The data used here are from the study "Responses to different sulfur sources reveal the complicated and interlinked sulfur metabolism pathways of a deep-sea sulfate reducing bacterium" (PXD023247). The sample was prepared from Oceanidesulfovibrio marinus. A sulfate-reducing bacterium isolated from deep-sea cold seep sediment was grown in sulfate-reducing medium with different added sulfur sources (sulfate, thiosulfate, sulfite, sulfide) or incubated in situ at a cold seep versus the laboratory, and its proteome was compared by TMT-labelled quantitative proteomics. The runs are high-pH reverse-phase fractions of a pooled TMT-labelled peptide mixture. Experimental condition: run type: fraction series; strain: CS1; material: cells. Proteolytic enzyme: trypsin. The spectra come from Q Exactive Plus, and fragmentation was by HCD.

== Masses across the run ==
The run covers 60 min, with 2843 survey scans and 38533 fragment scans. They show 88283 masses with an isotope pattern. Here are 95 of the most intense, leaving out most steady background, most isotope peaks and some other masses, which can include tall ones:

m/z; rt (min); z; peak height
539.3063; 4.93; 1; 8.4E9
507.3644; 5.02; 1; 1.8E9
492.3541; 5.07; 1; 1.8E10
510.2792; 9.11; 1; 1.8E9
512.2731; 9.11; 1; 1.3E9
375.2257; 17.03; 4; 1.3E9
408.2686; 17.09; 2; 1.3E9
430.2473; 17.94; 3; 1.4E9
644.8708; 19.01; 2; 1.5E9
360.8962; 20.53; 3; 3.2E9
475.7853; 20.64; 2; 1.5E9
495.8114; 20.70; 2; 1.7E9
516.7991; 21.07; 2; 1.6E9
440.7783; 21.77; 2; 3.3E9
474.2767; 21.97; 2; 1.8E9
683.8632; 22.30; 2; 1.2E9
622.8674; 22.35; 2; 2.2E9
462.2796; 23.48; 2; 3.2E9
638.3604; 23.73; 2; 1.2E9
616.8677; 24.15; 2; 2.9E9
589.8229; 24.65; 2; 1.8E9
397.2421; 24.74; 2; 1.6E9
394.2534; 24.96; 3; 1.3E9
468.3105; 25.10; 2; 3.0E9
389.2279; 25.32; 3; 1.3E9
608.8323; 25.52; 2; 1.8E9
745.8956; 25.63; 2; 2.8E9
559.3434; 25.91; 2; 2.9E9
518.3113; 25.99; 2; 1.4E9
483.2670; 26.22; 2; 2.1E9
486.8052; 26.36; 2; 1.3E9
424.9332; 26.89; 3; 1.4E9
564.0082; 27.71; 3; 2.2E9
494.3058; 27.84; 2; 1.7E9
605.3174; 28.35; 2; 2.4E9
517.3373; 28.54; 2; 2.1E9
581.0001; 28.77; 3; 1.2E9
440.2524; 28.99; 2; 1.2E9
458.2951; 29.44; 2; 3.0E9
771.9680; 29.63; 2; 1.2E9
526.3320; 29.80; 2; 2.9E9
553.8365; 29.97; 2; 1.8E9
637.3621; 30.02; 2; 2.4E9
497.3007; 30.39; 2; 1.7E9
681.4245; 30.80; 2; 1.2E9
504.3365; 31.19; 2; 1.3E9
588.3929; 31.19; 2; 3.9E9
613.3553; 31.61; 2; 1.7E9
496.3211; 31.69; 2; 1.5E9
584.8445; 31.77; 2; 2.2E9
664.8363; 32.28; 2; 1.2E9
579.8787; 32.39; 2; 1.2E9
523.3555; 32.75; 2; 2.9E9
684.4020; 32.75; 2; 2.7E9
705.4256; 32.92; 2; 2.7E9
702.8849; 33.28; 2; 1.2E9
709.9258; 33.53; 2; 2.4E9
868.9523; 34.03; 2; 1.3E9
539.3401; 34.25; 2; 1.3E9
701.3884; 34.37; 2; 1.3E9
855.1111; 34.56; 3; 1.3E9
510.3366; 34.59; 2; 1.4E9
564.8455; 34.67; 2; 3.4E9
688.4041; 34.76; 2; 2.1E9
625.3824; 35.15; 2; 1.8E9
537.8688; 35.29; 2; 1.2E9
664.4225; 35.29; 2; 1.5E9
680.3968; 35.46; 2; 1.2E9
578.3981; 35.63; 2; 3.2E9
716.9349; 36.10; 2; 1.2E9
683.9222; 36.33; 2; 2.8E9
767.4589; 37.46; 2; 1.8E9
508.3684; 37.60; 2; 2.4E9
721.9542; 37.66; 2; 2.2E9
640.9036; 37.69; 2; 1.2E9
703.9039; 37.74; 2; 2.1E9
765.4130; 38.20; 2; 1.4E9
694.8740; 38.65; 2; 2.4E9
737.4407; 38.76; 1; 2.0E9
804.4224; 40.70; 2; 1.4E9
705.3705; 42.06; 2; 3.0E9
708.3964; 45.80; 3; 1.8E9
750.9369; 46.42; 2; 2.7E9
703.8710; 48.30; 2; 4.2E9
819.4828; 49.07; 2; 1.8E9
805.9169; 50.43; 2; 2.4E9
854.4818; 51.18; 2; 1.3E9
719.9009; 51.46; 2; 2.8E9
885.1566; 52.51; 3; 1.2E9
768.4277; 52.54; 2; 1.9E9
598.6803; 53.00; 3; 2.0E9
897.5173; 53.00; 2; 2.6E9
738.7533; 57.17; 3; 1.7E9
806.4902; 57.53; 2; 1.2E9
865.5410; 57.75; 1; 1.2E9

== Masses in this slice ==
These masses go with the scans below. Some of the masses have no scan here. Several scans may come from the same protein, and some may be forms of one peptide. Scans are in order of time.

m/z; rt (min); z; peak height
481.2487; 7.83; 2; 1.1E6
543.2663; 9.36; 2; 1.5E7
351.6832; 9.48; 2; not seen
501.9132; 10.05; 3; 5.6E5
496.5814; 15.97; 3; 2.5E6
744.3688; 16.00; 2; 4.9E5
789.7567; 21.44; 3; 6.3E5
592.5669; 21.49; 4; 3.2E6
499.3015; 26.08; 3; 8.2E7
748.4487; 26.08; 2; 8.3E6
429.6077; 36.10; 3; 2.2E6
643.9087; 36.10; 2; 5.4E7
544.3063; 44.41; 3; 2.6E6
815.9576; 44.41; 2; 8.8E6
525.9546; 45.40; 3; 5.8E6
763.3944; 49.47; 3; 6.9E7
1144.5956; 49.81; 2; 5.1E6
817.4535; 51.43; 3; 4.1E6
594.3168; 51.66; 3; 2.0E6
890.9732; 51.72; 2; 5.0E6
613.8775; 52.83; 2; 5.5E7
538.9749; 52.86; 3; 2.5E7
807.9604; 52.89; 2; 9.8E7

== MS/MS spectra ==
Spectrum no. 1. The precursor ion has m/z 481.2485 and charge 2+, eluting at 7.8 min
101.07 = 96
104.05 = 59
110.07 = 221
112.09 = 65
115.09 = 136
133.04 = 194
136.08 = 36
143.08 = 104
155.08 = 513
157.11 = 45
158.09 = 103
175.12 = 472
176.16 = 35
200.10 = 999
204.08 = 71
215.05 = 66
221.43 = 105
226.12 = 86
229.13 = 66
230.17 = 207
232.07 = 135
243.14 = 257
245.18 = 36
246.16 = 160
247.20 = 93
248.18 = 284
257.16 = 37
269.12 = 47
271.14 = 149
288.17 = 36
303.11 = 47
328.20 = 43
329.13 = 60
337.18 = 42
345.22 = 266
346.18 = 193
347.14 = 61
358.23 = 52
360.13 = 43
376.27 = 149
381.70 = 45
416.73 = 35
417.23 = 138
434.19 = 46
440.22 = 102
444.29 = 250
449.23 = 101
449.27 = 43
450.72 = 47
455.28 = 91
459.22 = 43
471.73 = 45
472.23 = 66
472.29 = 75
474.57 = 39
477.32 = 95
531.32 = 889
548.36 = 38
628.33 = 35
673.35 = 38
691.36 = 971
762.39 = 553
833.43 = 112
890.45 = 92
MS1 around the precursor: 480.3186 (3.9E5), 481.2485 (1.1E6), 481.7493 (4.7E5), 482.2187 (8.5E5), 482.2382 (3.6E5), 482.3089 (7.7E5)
Marked peaks:
y1: 175.12
y2: 246.16
y3: 345.22
y4: 444.29
y5: 531.32
y6: 691.36
y6++: 346.18
y7: 762.39
y7++: 381.70
y8: 833.43
y9: 890.45
b3: 200.10
b4: 271.14
y1-H2O: 157.11
y1-NH3: 158.09
y2-NH3: 229.13
y3-NH3: 328.20
y5-H2O++: 257.16
y6-H2O: 673.35
y6-H2O++: 337.18
a2: 101.07
a4: 243.14
internal AA-CO: 115.09
internal AA: 143.08
internal AC(cam)-CO: 204.08
internal AC(cam): 232.07
internal AAC(cam): 303.11
internal C(cam)SV-H2O: 329.13
internal C(cam)SV: 347.14
internal GAAC(cam): 360.13
Imm-R-NH3: 112.09
Imm-C(cam): 133.04
First choice: AGAAC(cam)SVVAR, 0.99
From: diguanylate cyclase (DQK91_20835, A0A6P1ZAX4)

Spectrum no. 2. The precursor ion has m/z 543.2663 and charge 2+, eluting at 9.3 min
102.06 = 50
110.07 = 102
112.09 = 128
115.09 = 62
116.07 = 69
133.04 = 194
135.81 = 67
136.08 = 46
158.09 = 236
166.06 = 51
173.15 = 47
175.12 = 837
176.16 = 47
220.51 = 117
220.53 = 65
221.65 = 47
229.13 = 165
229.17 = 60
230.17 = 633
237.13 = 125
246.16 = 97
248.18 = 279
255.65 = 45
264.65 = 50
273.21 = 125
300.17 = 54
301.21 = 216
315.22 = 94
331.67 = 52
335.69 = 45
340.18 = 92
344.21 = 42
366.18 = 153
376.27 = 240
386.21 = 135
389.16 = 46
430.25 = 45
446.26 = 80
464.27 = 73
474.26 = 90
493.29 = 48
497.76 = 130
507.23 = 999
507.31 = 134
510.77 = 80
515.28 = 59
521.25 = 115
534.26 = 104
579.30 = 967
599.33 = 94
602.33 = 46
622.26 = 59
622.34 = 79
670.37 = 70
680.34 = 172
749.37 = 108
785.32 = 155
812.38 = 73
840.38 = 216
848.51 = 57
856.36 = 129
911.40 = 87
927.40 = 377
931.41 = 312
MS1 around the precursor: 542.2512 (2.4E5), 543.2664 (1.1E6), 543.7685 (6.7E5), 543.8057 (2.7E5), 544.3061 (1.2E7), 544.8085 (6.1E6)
Marked peaks:
y1: 175.12
y2: 246.16
y4: 507.23
y5: 622.26
y6: 785.32
b1: 301.21
b2: 464.27
b3: 579.30
b4: 680.34
b5: 840.38
y1-NH3: 158.09
y2-NH3: 229.13
y3-NH3: 389.16
b2-H2O: 446.26
a1: 273.21
a5: 812.38
parent-H2O++: 534.26
Imm-R-NH3: 112.09
Imm-C(cam): 133.04
Imm-Y: 136.08
intact tag: 230.17
First choice: (tmt)-AYDTC(cam)AR, 0.99
From: diguanylate cyclase (DQK91_20835, A0A6P1ZAX4)

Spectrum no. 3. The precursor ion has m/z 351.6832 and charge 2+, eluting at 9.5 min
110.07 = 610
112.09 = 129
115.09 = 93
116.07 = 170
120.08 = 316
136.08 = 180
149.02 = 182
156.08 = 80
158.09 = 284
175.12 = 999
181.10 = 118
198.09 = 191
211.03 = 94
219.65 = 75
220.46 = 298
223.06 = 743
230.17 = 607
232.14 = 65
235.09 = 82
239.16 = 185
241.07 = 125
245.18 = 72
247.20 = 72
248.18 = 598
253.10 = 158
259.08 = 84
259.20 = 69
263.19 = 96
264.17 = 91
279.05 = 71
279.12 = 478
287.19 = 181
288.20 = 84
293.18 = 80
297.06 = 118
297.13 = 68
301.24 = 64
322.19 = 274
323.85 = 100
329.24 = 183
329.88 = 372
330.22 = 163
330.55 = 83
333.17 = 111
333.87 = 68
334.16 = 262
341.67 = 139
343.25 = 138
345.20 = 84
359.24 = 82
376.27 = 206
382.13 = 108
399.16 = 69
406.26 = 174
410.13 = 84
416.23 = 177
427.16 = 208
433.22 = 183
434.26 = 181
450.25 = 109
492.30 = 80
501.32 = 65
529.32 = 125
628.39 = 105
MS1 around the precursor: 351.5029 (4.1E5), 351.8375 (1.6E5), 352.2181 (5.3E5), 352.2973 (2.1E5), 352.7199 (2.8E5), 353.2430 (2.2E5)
Marked peaks: no assignments
First choice: not identified

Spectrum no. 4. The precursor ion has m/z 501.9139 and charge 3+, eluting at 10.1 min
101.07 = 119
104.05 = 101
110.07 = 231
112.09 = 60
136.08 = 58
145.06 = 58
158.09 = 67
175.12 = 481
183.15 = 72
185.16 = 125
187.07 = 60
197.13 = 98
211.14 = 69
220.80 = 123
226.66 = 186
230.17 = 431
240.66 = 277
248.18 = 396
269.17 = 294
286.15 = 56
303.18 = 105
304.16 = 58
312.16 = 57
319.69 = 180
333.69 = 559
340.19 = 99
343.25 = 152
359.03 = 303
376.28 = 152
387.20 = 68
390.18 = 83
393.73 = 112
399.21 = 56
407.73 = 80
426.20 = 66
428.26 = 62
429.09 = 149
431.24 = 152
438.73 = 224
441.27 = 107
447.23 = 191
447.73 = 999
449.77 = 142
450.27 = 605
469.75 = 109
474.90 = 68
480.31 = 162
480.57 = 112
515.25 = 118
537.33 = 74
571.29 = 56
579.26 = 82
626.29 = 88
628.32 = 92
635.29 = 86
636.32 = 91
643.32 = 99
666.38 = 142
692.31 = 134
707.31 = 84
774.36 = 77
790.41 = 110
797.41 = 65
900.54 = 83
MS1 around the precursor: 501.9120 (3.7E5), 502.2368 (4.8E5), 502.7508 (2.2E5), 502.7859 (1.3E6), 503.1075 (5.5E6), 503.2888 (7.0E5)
Marked peaks:
y1: 175.12
y2: 304.16
y4: 579.26
y5: 707.31
b1: 343.25
b2: 480.31
b2++: 240.66
b3: 537.33
b3++: 269.17
b4: 666.38
b4++: 333.69
b5: 797.41
b5++: 399.21
y1-NH3: 158.09
y2-H2O: 286.15
y3-CH4SO: 387.20
y4-CH4SO: 515.25
y5-CH4SO: 643.32
y6-CH4SO: 774.36
Imm-Q: 101.07
Imm-M: 104.05
Imm-H: 110.07
Imm-R-NH3: 112.09
intact tag: 230.17
First choice: (tmt)-LHGEMQQM(ox)ER, 0.99
From: DNA ligase (ATP) (E8L03_18425, A0ABX6NJE2)

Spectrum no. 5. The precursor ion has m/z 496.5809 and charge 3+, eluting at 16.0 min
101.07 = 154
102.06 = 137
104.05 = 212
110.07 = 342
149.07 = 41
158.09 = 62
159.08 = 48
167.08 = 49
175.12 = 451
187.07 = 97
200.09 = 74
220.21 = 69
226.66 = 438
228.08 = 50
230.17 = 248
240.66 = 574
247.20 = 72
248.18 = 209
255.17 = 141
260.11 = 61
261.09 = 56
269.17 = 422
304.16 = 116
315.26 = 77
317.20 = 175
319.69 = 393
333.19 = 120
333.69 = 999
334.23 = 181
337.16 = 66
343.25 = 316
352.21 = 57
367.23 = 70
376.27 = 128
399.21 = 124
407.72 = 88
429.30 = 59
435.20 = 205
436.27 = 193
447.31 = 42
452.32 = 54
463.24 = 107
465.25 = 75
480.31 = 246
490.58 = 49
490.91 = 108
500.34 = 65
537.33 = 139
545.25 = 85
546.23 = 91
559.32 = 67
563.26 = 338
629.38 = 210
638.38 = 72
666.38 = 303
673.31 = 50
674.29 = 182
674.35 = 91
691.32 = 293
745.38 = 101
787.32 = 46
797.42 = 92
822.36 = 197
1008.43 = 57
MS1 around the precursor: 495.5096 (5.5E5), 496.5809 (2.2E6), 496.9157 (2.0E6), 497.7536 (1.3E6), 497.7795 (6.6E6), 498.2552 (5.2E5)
Against scan 4, this peptide measures about 16.00 Da lighter. Recurring here: that scan's b3, b3++, b4, b4++, b5, b5++, y1 and y2. Moved by the same mass: scan 4's y4 to 563.26, y5 to 691.32.
Marked peaks:
y1: 175.12
y2: 304.16
y3: 435.20
y4: 563.26
y5: 691.32
y6: 822.36
y8: 1008.43
b1: 343.25
b2: 480.31
b2++: 240.66
b3: 537.33
b3++: 269.17
b4: 666.38
b4++: 333.69
b5: 797.42
b5++: 399.21
b6++: 463.24
y1-NH3: 158.09
y4-H2O: 545.25
y4-NH3: 546.23
y5-H2O: 673.31
y5-NH3: 674.29
y5-H2O++: 337.16
a1: 315.26
a2: 452.32
a4: 638.38
parent-H2O+++: 490.58
parent-NH3+++: 490.91
internal GE-CO: 159.08
internal GE: 187.07
internal MQ: 260.11
internal EM: 261.09
Imm-Q: 101.07
Imm-E: 102.06
Imm-M: 104.05
Imm-H: 110.07
intact tag: 230.17
First choice: (tmt)-LHGEMQQMER, 0.99
From: DNA ligase (ATP) (E8L03_18425, A0ABX6NJE2)

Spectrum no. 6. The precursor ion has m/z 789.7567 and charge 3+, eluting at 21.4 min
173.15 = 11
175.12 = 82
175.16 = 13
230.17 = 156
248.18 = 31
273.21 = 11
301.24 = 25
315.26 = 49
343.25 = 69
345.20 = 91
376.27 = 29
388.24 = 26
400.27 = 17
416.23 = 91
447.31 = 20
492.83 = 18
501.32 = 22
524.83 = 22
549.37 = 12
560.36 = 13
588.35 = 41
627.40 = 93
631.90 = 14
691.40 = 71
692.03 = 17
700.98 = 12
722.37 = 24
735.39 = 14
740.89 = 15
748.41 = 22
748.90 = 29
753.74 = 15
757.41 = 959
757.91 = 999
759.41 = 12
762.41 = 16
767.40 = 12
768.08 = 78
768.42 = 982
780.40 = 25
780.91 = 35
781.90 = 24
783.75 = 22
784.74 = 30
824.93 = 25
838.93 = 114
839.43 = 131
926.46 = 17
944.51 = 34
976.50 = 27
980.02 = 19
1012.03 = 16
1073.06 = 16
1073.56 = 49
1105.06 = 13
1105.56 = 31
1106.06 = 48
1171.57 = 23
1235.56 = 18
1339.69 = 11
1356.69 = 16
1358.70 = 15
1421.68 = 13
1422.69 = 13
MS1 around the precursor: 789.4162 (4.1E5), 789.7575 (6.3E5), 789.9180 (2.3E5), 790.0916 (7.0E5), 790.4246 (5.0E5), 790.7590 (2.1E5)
Marked peaks:
y1: 376.27
y2: 447.31
y4: 691.40
y5++: 524.83
y7++: 631.90
y14++: 976.50
y15++: 1012.03
b1: 345.20
b2: 416.23
b12++: 838.93
y4-CH4SO: 627.40
y5-CH4SO++: 492.83
y14-CH4SO++: 944.51
y15-CH4SO++: 980.02
a2: 388.24
parent-CH4SO+++: 768.42
parent-H2O+++: 783.75
intact tag: 230.17
b12++ isotope: 839.43
First choice: (tmt)-DAPC(cam)C(cam)GGSATIK(tmt)PM(ox)AK(tmt), 0.90
From: Virus attachment protein p12 family protein (DQK91_18600, A0A6P1ZBL1)

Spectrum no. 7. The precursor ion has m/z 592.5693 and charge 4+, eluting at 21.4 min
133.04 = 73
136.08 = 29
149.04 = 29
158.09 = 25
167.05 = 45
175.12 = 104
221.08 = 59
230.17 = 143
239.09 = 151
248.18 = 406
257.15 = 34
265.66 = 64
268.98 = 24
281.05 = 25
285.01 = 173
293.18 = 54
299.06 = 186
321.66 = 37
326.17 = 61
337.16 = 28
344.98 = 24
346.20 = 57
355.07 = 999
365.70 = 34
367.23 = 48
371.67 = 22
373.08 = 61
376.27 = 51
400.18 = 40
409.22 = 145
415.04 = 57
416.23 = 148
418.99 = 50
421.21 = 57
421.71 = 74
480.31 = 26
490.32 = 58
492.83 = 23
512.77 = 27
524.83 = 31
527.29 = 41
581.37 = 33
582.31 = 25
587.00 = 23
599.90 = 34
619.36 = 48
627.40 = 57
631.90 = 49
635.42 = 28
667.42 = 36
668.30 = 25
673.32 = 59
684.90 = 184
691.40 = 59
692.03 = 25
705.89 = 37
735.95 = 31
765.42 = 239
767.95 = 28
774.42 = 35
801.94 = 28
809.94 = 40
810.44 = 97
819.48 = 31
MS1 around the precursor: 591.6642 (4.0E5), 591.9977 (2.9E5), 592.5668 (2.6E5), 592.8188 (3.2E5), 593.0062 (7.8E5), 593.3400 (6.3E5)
The same neutral mass as scan 6, at another charge and at about the same time. The peaks in common include scan 6's b2, y1, y4, y5++ and y7++.
Marked peaks:
y1: 376.27
y4: 691.40
y4++: 346.20
y5++: 524.83
y6++: 581.37
y7++: 631.90
y8++: 667.42
y11++: 767.95
b2: 416.23
b4: 673.32
y4-CH4SO: 627.40
y5-CH4SO++: 492.83
y7-CH4SO++: 599.90
y8-CH4SO++: 635.42
y11-CH4SO++: 735.95
Imm-C(cam): 133.04
intact tag: 230.17
First choice: (tmt)-DAPC(cam)C(cam)GGSATIK(tmt)PM(ox)AK(tmt), 0.90
From: Virus attachment protein p12 family protein (DQK91_18600, A0A6P1ZBL1)

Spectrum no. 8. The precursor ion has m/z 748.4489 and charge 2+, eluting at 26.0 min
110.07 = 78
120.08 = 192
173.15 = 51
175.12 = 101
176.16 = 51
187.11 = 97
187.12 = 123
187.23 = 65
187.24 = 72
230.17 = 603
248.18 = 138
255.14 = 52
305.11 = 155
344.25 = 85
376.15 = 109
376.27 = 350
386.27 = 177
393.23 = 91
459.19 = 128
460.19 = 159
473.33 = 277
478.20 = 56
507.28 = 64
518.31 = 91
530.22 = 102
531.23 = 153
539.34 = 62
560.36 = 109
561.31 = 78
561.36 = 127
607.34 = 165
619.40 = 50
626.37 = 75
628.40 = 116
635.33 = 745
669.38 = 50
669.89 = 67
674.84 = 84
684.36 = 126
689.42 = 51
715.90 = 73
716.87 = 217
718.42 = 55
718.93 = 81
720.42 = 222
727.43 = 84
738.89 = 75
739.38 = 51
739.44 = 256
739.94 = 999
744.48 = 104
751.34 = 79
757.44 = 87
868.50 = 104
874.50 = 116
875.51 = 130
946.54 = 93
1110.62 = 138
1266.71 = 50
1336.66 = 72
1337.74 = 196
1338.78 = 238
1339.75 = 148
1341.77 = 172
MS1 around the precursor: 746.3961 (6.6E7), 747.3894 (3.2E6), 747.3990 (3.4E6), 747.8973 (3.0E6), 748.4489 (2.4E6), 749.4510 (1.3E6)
Marked peaks:
y1: 376.27
y2: 539.34
y3: 626.37
y5: 868.50
y7: 1110.62
b1: 386.27
b3: 628.40
b4: 757.44
parent-H2O++: 739.44
parent-NH3++: 739.94
intact tag: 230.17
First choice: (tmt)-RLEELSYK(tmt), 0.99
From: diguanylate cyclase (DQK91_20835, A0A6P1ZAX4)

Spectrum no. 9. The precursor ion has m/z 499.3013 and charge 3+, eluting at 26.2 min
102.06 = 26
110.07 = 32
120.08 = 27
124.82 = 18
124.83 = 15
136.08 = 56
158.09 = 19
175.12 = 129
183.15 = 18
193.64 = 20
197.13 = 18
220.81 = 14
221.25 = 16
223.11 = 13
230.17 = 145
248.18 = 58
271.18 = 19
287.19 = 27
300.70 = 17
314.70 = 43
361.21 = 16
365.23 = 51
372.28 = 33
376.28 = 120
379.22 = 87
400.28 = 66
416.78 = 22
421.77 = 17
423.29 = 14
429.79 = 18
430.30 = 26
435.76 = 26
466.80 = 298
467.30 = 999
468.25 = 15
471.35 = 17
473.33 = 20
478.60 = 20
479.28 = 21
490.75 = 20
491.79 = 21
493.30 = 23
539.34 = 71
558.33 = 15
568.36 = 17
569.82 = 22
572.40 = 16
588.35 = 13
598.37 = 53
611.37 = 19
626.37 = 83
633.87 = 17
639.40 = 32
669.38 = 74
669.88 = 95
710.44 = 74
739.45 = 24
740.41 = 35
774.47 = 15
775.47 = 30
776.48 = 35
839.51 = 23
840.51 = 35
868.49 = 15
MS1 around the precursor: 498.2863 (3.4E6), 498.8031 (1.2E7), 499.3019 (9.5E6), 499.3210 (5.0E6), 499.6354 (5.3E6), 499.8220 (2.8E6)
The same neutral mass as scan 8, in a different charge state and at about the same time. Shared peaks include that scan's y1, y2, y3 and y5.
Marked peaks:
y1: 376.28
y2: 539.34
y3: 626.37
y4: 739.45
y5: 868.49
b1++: 193.64
b3++: 314.70
b4++: 379.22
b5++: 435.76
b6++: 479.28
b3-NH3: 611.37
b4-NH3: 740.41
parent-H2O+++: 493.30
Imm-E: 102.06
Imm-Y: 136.08
intact tag: 230.17
First choice: (tmt)-RLEELSYK(tmt), 0.99
From: diguanylate cyclase (DQK91_20835, A0A6P1ZAX4)

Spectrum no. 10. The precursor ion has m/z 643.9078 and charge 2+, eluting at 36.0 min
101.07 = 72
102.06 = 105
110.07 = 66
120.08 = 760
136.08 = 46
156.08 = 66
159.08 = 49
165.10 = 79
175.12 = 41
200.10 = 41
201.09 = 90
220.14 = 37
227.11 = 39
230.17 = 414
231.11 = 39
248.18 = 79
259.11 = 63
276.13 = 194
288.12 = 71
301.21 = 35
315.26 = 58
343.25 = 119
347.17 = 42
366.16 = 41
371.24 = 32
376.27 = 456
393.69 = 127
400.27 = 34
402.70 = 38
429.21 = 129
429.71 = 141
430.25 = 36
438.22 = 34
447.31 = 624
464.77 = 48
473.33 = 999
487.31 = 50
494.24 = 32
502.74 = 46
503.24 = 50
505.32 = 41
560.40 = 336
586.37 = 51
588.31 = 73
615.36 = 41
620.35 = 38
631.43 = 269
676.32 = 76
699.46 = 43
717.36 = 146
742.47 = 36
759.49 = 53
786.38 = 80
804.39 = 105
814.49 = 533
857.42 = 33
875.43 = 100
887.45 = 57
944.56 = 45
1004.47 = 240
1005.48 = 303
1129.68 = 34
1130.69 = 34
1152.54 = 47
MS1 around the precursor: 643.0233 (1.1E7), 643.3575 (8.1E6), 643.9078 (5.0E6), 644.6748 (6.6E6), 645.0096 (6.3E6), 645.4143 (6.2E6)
Marked peaks:
y1: 376.27
y2: 473.33
y7: 944.56
b1: 343.25
b2: 400.27
b3: 487.31
b4: 586.37
b5: 699.46
b6: 814.49
a1: 315.26
intact tag: 230.17
First choice: (tmt)-IGSVIDPK(tmt), 0.99
From: Hydrogenase expression/formation protein HypE (hypE, A0ABX6NI24)

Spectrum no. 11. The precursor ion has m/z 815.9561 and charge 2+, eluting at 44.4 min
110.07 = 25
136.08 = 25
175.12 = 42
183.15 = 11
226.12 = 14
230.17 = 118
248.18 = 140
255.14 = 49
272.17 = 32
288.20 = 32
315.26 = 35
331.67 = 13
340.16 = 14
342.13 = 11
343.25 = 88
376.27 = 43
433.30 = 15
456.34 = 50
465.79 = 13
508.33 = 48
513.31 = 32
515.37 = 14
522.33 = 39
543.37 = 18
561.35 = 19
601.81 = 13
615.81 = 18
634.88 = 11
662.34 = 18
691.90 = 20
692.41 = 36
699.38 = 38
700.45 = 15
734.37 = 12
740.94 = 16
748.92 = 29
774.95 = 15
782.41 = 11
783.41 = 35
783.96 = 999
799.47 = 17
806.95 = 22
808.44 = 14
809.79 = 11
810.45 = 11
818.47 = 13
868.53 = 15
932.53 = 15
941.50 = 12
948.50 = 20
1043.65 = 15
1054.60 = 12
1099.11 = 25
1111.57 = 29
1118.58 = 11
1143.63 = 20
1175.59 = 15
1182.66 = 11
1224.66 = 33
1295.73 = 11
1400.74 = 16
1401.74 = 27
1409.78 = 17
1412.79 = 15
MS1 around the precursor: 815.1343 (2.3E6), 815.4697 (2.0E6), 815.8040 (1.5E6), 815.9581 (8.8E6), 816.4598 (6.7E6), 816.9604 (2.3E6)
Marked peaks:
y1: 175.12
y2: 272.17
y4: 513.31
y6: 699.38
y8: 941.50
b1: 343.25
b2: 456.34
b3: 543.37
b6: 932.53
b8: 1118.58
y2-NH3: 255.14
y10-CH4SO: 1111.57
y11-CH4SO: 1224.66
b6-CH4SO: 868.53
b8-CH4SO: 1054.60
b9-CH4SO: 1182.66
b10-CH4SO: 1295.73
a1: 315.26
a3: 515.37
parent-CH4SO++: 783.96
parent-H2O++: 806.95
intact tag: 230.17
First choice: (tmt)-LLSM(ox)LEGEQLPR, 0.99
From: Hydrogenase expression/formation protein HypE (hypE, A0ABX6NI24)

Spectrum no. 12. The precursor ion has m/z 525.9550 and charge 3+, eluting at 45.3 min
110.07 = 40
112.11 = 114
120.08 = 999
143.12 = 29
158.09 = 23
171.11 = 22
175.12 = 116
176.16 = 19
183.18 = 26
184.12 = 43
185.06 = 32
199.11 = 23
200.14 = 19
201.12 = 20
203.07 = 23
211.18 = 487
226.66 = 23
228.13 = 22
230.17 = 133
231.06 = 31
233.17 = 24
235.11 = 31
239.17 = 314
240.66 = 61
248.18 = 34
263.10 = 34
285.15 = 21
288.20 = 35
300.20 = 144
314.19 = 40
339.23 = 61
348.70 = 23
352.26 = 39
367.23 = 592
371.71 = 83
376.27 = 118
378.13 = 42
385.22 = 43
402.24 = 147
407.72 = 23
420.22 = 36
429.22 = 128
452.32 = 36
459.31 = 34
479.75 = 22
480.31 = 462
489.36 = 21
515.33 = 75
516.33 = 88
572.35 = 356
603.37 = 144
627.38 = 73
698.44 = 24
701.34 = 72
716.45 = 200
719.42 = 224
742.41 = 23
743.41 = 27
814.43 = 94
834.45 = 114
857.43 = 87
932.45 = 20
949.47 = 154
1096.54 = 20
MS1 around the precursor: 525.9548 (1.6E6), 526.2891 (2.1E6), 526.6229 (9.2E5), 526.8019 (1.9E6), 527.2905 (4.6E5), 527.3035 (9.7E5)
Marked peaks:
y1: 175.12
y2: 288.20
y3: 402.24
y4: 515.33
y5: 572.35
y6: 719.42
y7: 834.45
y8: 949.47
y9: 1096.54
b1: 367.23
b1++: 184.12
b2: 480.31
b2++: 240.66
b3: 627.38
b3++: 314.19
b4: 742.41
b4++: 371.71
b5: 857.43
b5++: 429.22
y1-NH3: 158.09
y3-NH3: 385.22
y8-NH3: 932.45
b5-H2O++: 420.22
a1: 339.23
a2: 452.32
internal GI-CO: 143.12
internal GI: 171.11
internal IN-CO: 200.14
internal N(deam)D-CO: 203.07
internal IN: 228.13
internal N(deam)D: 231.06
internal FN(deam)-CO: 235.11
internal FN(deam): 263.10
internal GIN: 285.15
internal FN(deam)D: 378.13
Imm-H: 110.07
Imm-F: 120.08
intact tag: 230.17
First choice: (tmt)-HLFN(deam)DFGINLR, 0.99
From: Tetratricopeptide repeat protein (DQK91_20635, A0A6P1ZCB6)

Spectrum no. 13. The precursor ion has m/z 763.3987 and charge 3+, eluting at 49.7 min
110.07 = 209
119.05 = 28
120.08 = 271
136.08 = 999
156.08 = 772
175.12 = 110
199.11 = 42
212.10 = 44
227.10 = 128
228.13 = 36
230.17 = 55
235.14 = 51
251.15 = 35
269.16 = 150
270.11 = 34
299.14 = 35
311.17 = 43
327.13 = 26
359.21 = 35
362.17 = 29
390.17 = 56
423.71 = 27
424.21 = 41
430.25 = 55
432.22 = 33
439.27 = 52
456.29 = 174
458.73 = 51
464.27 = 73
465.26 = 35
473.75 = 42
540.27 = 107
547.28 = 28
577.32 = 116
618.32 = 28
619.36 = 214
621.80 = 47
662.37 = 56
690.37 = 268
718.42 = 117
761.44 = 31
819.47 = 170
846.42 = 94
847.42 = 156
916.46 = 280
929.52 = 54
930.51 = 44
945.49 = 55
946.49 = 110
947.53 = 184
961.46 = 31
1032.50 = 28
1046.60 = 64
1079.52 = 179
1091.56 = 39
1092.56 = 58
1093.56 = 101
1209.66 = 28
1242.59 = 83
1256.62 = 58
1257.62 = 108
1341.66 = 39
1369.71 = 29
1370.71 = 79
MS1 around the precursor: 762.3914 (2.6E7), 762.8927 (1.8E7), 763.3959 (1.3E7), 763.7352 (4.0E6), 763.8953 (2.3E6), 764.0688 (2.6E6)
Marked peaks:
y1: 175.12
y4: 456.29
y5: 619.36
y6: 718.42
y7: 819.47
y8: 947.53
y9: 1046.60
y10: 1209.66
b2: 464.27
b4: 690.37
b6: 916.46
b7: 1079.52
b8: 1242.59
b9: 1341.66
y4-NH3: 439.27
y8-H2O: 929.52
y8-NH3: 930.51
y8-H2O++: 465.26
a4: 662.37
internal PE-CO: 199.11
internal PE: 227.10
internal VQ: 228.13
internal YY-CO: 299.14
internal YY: 327.13
internal PEY: 390.17
Imm-F: 120.08
Imm-Y: 136.08
intact tag: 230.17
First choice: (tmt)-FSPEPEYYVQTVYPAIR, 0.99
From: Tetratricopeptide repeat protein (DQK91_20635, A0A6P1ZCB6)

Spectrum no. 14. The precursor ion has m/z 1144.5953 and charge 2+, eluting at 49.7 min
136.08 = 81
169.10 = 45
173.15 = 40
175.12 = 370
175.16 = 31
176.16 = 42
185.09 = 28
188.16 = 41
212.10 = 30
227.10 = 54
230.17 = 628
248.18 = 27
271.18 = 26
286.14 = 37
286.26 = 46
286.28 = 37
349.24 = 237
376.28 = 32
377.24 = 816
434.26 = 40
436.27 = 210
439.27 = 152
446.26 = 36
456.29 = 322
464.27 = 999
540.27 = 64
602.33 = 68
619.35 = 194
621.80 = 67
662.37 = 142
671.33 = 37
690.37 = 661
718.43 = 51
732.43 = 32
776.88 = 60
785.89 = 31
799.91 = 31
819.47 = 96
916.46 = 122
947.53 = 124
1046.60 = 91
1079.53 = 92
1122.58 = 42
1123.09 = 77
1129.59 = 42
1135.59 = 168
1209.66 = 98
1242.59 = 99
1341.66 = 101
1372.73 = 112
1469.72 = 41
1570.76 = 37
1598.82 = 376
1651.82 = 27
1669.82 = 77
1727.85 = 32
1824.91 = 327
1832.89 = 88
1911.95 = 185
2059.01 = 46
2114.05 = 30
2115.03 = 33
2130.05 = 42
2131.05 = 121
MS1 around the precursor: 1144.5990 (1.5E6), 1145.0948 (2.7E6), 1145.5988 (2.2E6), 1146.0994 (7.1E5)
Same neutral mass as scan 13, at another charge and at about the same time. The peaks in common include that scan's y1, y4, y5, y6, y7, y8, y9 and y10.
Marked peaks:
y1: 175.12
y4: 456.29
y5: 619.35
y6: 718.43
y7: 819.47
y8: 947.53
y9: 1046.60
y10: 1209.66
y11: 1372.73
y13: 1598.82
y13++: 799.91
y14: 1727.85
y15: 1824.91
y16: 1911.95
b1: 377.24
b2: 464.27
b4: 690.37
b6: 916.46
b7: 1079.53
b8: 1242.59
b9: 1341.66
b10: 1469.72
b11: 1570.76
b12: 1669.82
b13: 1832.89
b16: 2114.05
y2-NH3: 271.18
y4-NH3: 439.27
y5-NH3: 602.33
b2-H2O: 446.26
b12-H2O: 1651.82
a1: 349.24
a2: 436.27
a4: 662.37
parent-H2O++: 1135.59
internal PA: 169.10
internal SP: 185.09
internal PE: 227.10
Imm-Y: 136.08
intact tag: 230.17
First choice: (tmt)-FSPEPEYYVQTVYPAIR, 0.99
From: Tetratricopeptide repeat protein (DQK91_20635, A0A6P1ZCB6)

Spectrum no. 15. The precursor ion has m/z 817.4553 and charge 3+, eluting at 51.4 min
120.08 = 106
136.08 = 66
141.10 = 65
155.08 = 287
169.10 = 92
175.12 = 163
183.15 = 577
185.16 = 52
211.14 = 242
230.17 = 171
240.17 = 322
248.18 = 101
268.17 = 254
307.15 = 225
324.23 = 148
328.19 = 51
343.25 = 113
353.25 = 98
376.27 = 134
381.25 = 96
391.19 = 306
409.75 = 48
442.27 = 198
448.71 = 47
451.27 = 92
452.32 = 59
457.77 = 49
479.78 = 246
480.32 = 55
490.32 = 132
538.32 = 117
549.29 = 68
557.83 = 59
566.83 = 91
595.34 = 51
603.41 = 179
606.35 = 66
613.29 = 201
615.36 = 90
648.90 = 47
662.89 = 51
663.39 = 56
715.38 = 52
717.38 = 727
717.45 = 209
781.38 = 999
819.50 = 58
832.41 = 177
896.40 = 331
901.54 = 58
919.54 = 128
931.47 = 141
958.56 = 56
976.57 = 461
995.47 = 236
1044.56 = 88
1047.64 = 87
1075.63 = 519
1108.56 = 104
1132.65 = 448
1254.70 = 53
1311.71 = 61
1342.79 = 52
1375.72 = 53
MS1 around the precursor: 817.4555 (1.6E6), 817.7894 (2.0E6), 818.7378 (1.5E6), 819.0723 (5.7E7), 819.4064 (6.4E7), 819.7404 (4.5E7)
Marked peaks:
y1: 175.12
y5: 613.29
y5++: 307.15
y7: 781.38
y7++: 391.19
y8: 896.40
y8++: 448.71
y9: 995.47
y10: 1108.56
y13: 1375.72
b1: 343.25
b2: 490.32
b3: 603.41
b4: 717.45
b6: 919.54
b7: 976.57
b8: 1075.63
b9: 1132.65
b11: 1342.79
y5-CH4SO: 549.29
y7-CH4SO: 717.38
y8-CH4SO: 832.41
y9-CH4SO: 931.47
y10-CH4SO: 1044.56
y12-CH4SO: 1254.70
y13-CH4SO: 1311.71
b6-H2O: 901.54
b7-H2O: 958.56
a8: 1047.64
internal PA-CO: 141.10
internal GP: 155.08
internal PA: 169.10
internal PI-CO: 183.15
internal PI: 211.14
internal GPI: 268.17
internal PIL: 324.23
internal LVD: 328.19
internal GPIL: 381.25
internal PILVD: 538.32
Imm-F: 120.08
intact tag: 230.17
First choice: (tmt)-IFINTTGVGPILVDPAPM(ox)GHR, 0.99
From: Hydrogenase expression/formation protein HypE (hypE, A0ABX6NI24)

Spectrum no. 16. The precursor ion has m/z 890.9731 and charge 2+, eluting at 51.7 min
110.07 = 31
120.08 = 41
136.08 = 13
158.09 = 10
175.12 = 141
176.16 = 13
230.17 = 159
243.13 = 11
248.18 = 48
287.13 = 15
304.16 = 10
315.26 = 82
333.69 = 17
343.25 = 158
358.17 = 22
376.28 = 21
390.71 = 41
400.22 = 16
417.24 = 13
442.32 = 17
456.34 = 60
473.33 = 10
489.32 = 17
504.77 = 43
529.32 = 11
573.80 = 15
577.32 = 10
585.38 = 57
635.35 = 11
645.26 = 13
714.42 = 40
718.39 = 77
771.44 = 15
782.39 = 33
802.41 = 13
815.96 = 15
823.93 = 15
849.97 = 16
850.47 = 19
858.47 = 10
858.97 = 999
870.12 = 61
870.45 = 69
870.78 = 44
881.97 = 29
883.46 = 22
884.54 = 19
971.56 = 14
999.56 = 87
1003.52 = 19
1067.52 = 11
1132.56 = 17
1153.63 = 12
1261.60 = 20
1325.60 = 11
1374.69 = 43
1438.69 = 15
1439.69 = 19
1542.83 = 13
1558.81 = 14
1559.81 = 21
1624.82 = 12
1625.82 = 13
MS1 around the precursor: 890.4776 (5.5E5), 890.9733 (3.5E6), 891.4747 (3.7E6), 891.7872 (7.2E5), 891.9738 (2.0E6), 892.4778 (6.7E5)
Marked peaks:
y1: 175.12
y2: 304.16
y3: 417.24
y5: 635.35
y6: 782.39
y9: 1067.52
y11: 1325.60
y12: 1438.69
b1: 343.25
b2: 456.34
b3: 585.38
b4: 714.42
b5: 771.44
b6: 884.54
b7: 999.56
y1-NH3: 158.09
y2-NH3: 287.13
y3-NH3: 400.22
y6-CH4SO: 718.39
y9-CH4SO: 1003.52
y10-CH4SO: 1132.56
y11-CH4SO: 1261.60
y12-CH4SO: 1374.69
b9-CH4SO: 1153.63
b12-CH4SO: 1542.83
a1: 315.26
a7: 971.56
parent-CH4SO++: 858.97
parent-H2O++: 881.97
Imm-F: 120.08
intact tag: 230.17
y12 isotope: 1439.69
First choice: (tmt)-ILEEGLDM(ox)AFLER, 0.99
From: Hydrogenase expression/formation protein HypE (hypE, A0ABX6NI24)

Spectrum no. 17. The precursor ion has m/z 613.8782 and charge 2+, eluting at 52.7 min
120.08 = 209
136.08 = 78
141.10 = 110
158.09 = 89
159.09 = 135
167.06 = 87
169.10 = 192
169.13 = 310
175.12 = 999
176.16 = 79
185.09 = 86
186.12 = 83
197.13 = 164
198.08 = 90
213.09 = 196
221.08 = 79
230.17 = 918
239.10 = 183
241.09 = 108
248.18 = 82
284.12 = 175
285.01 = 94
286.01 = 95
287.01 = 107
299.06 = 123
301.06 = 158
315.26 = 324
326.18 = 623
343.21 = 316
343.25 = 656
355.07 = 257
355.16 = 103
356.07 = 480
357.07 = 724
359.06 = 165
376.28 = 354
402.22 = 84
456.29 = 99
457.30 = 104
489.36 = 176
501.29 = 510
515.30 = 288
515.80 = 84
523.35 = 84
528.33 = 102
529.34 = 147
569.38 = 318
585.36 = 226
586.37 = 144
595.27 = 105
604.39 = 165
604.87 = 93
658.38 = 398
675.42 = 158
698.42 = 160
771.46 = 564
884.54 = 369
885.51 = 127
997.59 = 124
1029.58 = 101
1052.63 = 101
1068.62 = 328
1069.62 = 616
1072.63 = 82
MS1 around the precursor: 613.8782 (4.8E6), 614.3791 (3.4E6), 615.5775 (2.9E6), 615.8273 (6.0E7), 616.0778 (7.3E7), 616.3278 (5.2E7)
Marked peaks:
y1: 175.12
y3: 343.21
y4: 456.29
y5: 569.38
y6: 698.42
b1: 343.25
b2: 529.34
b3: 658.38
b4: 771.46
b5: 884.54
b7: 1052.63
y1-NH3: 158.09
y3-NH3: 326.18
a1: 315.26
parent-H2O++: 604.87
Imm-W: 159.09
intact tag: 230.17
First choice: (tmt)-LWELIPAR, 0.99
From: Polysaccharide export outer membrane protein (DQK91_16185, A0A6P1ZFG8)

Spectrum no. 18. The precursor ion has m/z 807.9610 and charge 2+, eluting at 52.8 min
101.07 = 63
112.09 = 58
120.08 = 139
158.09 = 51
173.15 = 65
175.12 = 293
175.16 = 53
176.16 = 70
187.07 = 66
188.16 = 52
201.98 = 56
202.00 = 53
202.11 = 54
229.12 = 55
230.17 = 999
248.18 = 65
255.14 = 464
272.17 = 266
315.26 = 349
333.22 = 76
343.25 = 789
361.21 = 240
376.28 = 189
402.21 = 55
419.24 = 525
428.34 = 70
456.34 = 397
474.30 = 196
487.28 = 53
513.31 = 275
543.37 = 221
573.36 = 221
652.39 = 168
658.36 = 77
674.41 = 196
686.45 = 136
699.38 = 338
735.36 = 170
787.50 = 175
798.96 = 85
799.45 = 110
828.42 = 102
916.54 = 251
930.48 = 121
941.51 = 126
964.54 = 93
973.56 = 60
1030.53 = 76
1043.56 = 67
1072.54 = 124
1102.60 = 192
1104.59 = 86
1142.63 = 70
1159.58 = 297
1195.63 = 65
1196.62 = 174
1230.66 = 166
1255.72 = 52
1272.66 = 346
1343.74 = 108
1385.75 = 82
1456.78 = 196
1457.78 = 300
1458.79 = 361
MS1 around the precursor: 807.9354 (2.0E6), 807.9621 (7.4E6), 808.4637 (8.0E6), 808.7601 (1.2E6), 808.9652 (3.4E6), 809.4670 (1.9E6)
Relative to scan 11, this peptide measures about 15.99 Da lighter. Shared peaks include scan 11's b1, b2, b3, y1, y2, y4, y6 and y8. Shifted by that mass: that scan's b6 to 916.54, b8 to 1102.60.
Marked peaks:
y1: 175.12
y2: 272.17
y4: 513.31
y6: 699.38
y7: 828.42
y8: 941.51
y9: 1072.54
y10: 1159.58
y11: 1272.66
b1: 343.25
b2: 456.34
b3: 543.37
b4: 674.41
b5: 787.50
b6: 916.54
b7: 973.56
b8: 1102.60
b9: 1230.66
b10: 1343.74
y1-NH3: 158.09
y2-NH3: 255.14
a1: 315.26
a2: 428.34
parent-H2O++: 798.96
internal EG: 187.07
Imm-Q: 101.07
Imm-R-NH3: 112.09
intact tag: 230.17
parent-H2O++ isotope: 799.45
First choice: (tmt)-LLSMLEGEQLPR, 0.99
From: Hydrogenase expression/formation protein HypE (hypE, A0ABX6NI24)

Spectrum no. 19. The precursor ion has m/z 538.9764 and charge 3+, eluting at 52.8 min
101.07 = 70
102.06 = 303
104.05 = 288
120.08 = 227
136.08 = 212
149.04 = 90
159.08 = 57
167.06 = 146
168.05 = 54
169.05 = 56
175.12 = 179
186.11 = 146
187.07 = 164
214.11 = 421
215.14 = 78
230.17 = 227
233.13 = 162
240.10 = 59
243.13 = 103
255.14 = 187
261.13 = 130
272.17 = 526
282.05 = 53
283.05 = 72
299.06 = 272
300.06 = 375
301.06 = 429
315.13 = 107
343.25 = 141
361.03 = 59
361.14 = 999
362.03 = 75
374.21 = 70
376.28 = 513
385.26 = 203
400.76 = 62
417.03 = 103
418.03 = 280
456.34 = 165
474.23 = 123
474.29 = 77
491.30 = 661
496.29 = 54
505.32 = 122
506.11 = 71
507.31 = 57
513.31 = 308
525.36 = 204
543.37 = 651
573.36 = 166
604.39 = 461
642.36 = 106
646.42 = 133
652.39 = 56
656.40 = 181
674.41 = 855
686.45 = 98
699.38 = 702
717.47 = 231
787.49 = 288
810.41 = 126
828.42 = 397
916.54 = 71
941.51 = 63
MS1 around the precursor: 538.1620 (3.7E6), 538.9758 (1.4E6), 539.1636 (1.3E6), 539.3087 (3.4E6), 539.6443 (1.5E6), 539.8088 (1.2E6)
The same neutral mass as scan 18, in a different charge state and at about the same time. Shared peaks include that scan's b5, b6, y1, y2, y4, y6, y7 and y8.
Marked peaks:
y1: 175.12
y2: 272.17
y3: 385.26
y4: 513.31
y5: 642.36
y6: 699.38
y7: 828.42
y8: 941.51
b1: 343.25
b2: 456.34
b3: 543.37
b4: 674.41
b5: 787.49
b6: 916.54
y2-NH3: 255.14
y4-NH3: 496.29
y7-H2O: 810.41
b3-H2O: 525.36
b4-H2O: 656.40
a4: 646.42
internal EG-CO: 159.08
internal EG: 187.07
internal LE-CO: 215.14
internal LE: 243.13
internal GEQ: 315.13
Imm-Q: 101.07
Imm-E: 102.06
Imm-M: 104.05
intact tag: 230.17
First choice: (tmt)-LLSMLEGEQLPR, 0.99
From: Hydrogenase expression/formation protein HypE (hypE, A0ABX6NI24)

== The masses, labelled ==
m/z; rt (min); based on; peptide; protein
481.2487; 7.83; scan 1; AGAAC(cam)SVVAR; diguanylate cyclase (A0A6P1ZAX4)
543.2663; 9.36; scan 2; (tmt)-AYDTC(cam)AR; diguanylate cyclase (A0A6P1ZAX4)
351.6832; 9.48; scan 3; unknown; -
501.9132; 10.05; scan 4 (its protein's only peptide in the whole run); (tmt)-LHGEMQQM(ox)ER; DNA ligase (ATP) (A0ABX6NJE2) (rests on one peptide)
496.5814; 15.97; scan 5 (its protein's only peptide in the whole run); (tmt)-LHGEMQQMER; DNA ligase (ATP) (A0ABX6NJE2) (rests on one peptide)
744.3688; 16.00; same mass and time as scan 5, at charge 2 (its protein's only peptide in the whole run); (tmt)-LHGEMQQMER; DNA ligase (ATP) (A0ABX6NJE2) (rests on one peptide)
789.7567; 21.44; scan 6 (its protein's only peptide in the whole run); (tmt)-DAPC(cam)C(cam)GGSATIK(tmt)PM(ox)AK(tmt); Virus attachment protein p12 family protein (A0A6P1ZBL1) (rests on one peptide)
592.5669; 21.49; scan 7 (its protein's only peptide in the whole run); (tmt)-DAPC(cam)C(cam)GGSATIK(tmt)PM(ox)AK(tmt); Virus attachment protein p12 family protein (A0A6P1ZBL1) (rests on one peptide)
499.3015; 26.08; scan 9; (tmt)-RLEELSYK(tmt); diguanylate cyclase (A0A6P1ZAX4)
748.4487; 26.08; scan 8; (tmt)-RLEELSYK(tmt); diguanylate cyclase (A0A6P1ZAX4)
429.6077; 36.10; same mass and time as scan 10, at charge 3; (tmt)-IGSVIDPK(tmt); hypE
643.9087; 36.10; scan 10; (tmt)-IGSVIDPK(tmt); hypE
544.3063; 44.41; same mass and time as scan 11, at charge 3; (tmt)-LLSM(ox)LEGEQLPR; hypE
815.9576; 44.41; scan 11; (tmt)-LLSM(ox)LEGEQLPR; hypE
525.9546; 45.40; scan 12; (tmt)-HLFN(deam)DFGINLR; Tetratricopeptide repeat protein (A0A6P1ZCB6)
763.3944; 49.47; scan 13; (tmt)-FSPEPEYYVQTVYPAIR; Tetratricopeptide repeat protein (A0A6P1ZCB6)
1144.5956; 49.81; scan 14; (tmt)-FSPEPEYYVQTVYPAIR; Tetratricopeptide repeat protein (A0A6P1ZCB6)
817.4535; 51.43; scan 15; (tmt)-IFINTTGVGPILVDPAPM(ox)GHR; hypE
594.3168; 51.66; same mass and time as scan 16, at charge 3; (tmt)-ILEEGLDM(ox)AFLER; hypE
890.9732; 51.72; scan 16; (tmt)-ILEEGLDM(ox)AFLER; hypE
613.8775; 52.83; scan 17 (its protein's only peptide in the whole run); (tmt)-LWELIPAR; Polysaccharide export outer membrane protein (A0A6P1ZFG8) (rests on one peptide)
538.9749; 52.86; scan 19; (tmt)-LLSMLEGEQLPR; hypE
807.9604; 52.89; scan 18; (tmt)-LLSMLEGEQLPR; hypE

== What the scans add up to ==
- Scans 1, 2, 8 and 9: 3 peptides of diguanylate cyclase (DQK91_20835, A0A6P1ZAX4). These scans cover residues 64-73, 115-122 and 194-200 of its 310 residues.
- Scans 10, 11, 15, 16, 18 and 19: 4 peptides of Hydrogenase expression/formation protein HypE (hypE, A0ABX6NI24). These scans cover residues 96-108, 140-160, 301-308 and 329-340 of its 342 residues.
- Scans 12, 13 and 14: 2 peptides of Tetratricopeptide repeat protein (DQK91_20635, A0A6P1ZCB6). These scans cover residues 98-114 and 189-199 of its 302 residues.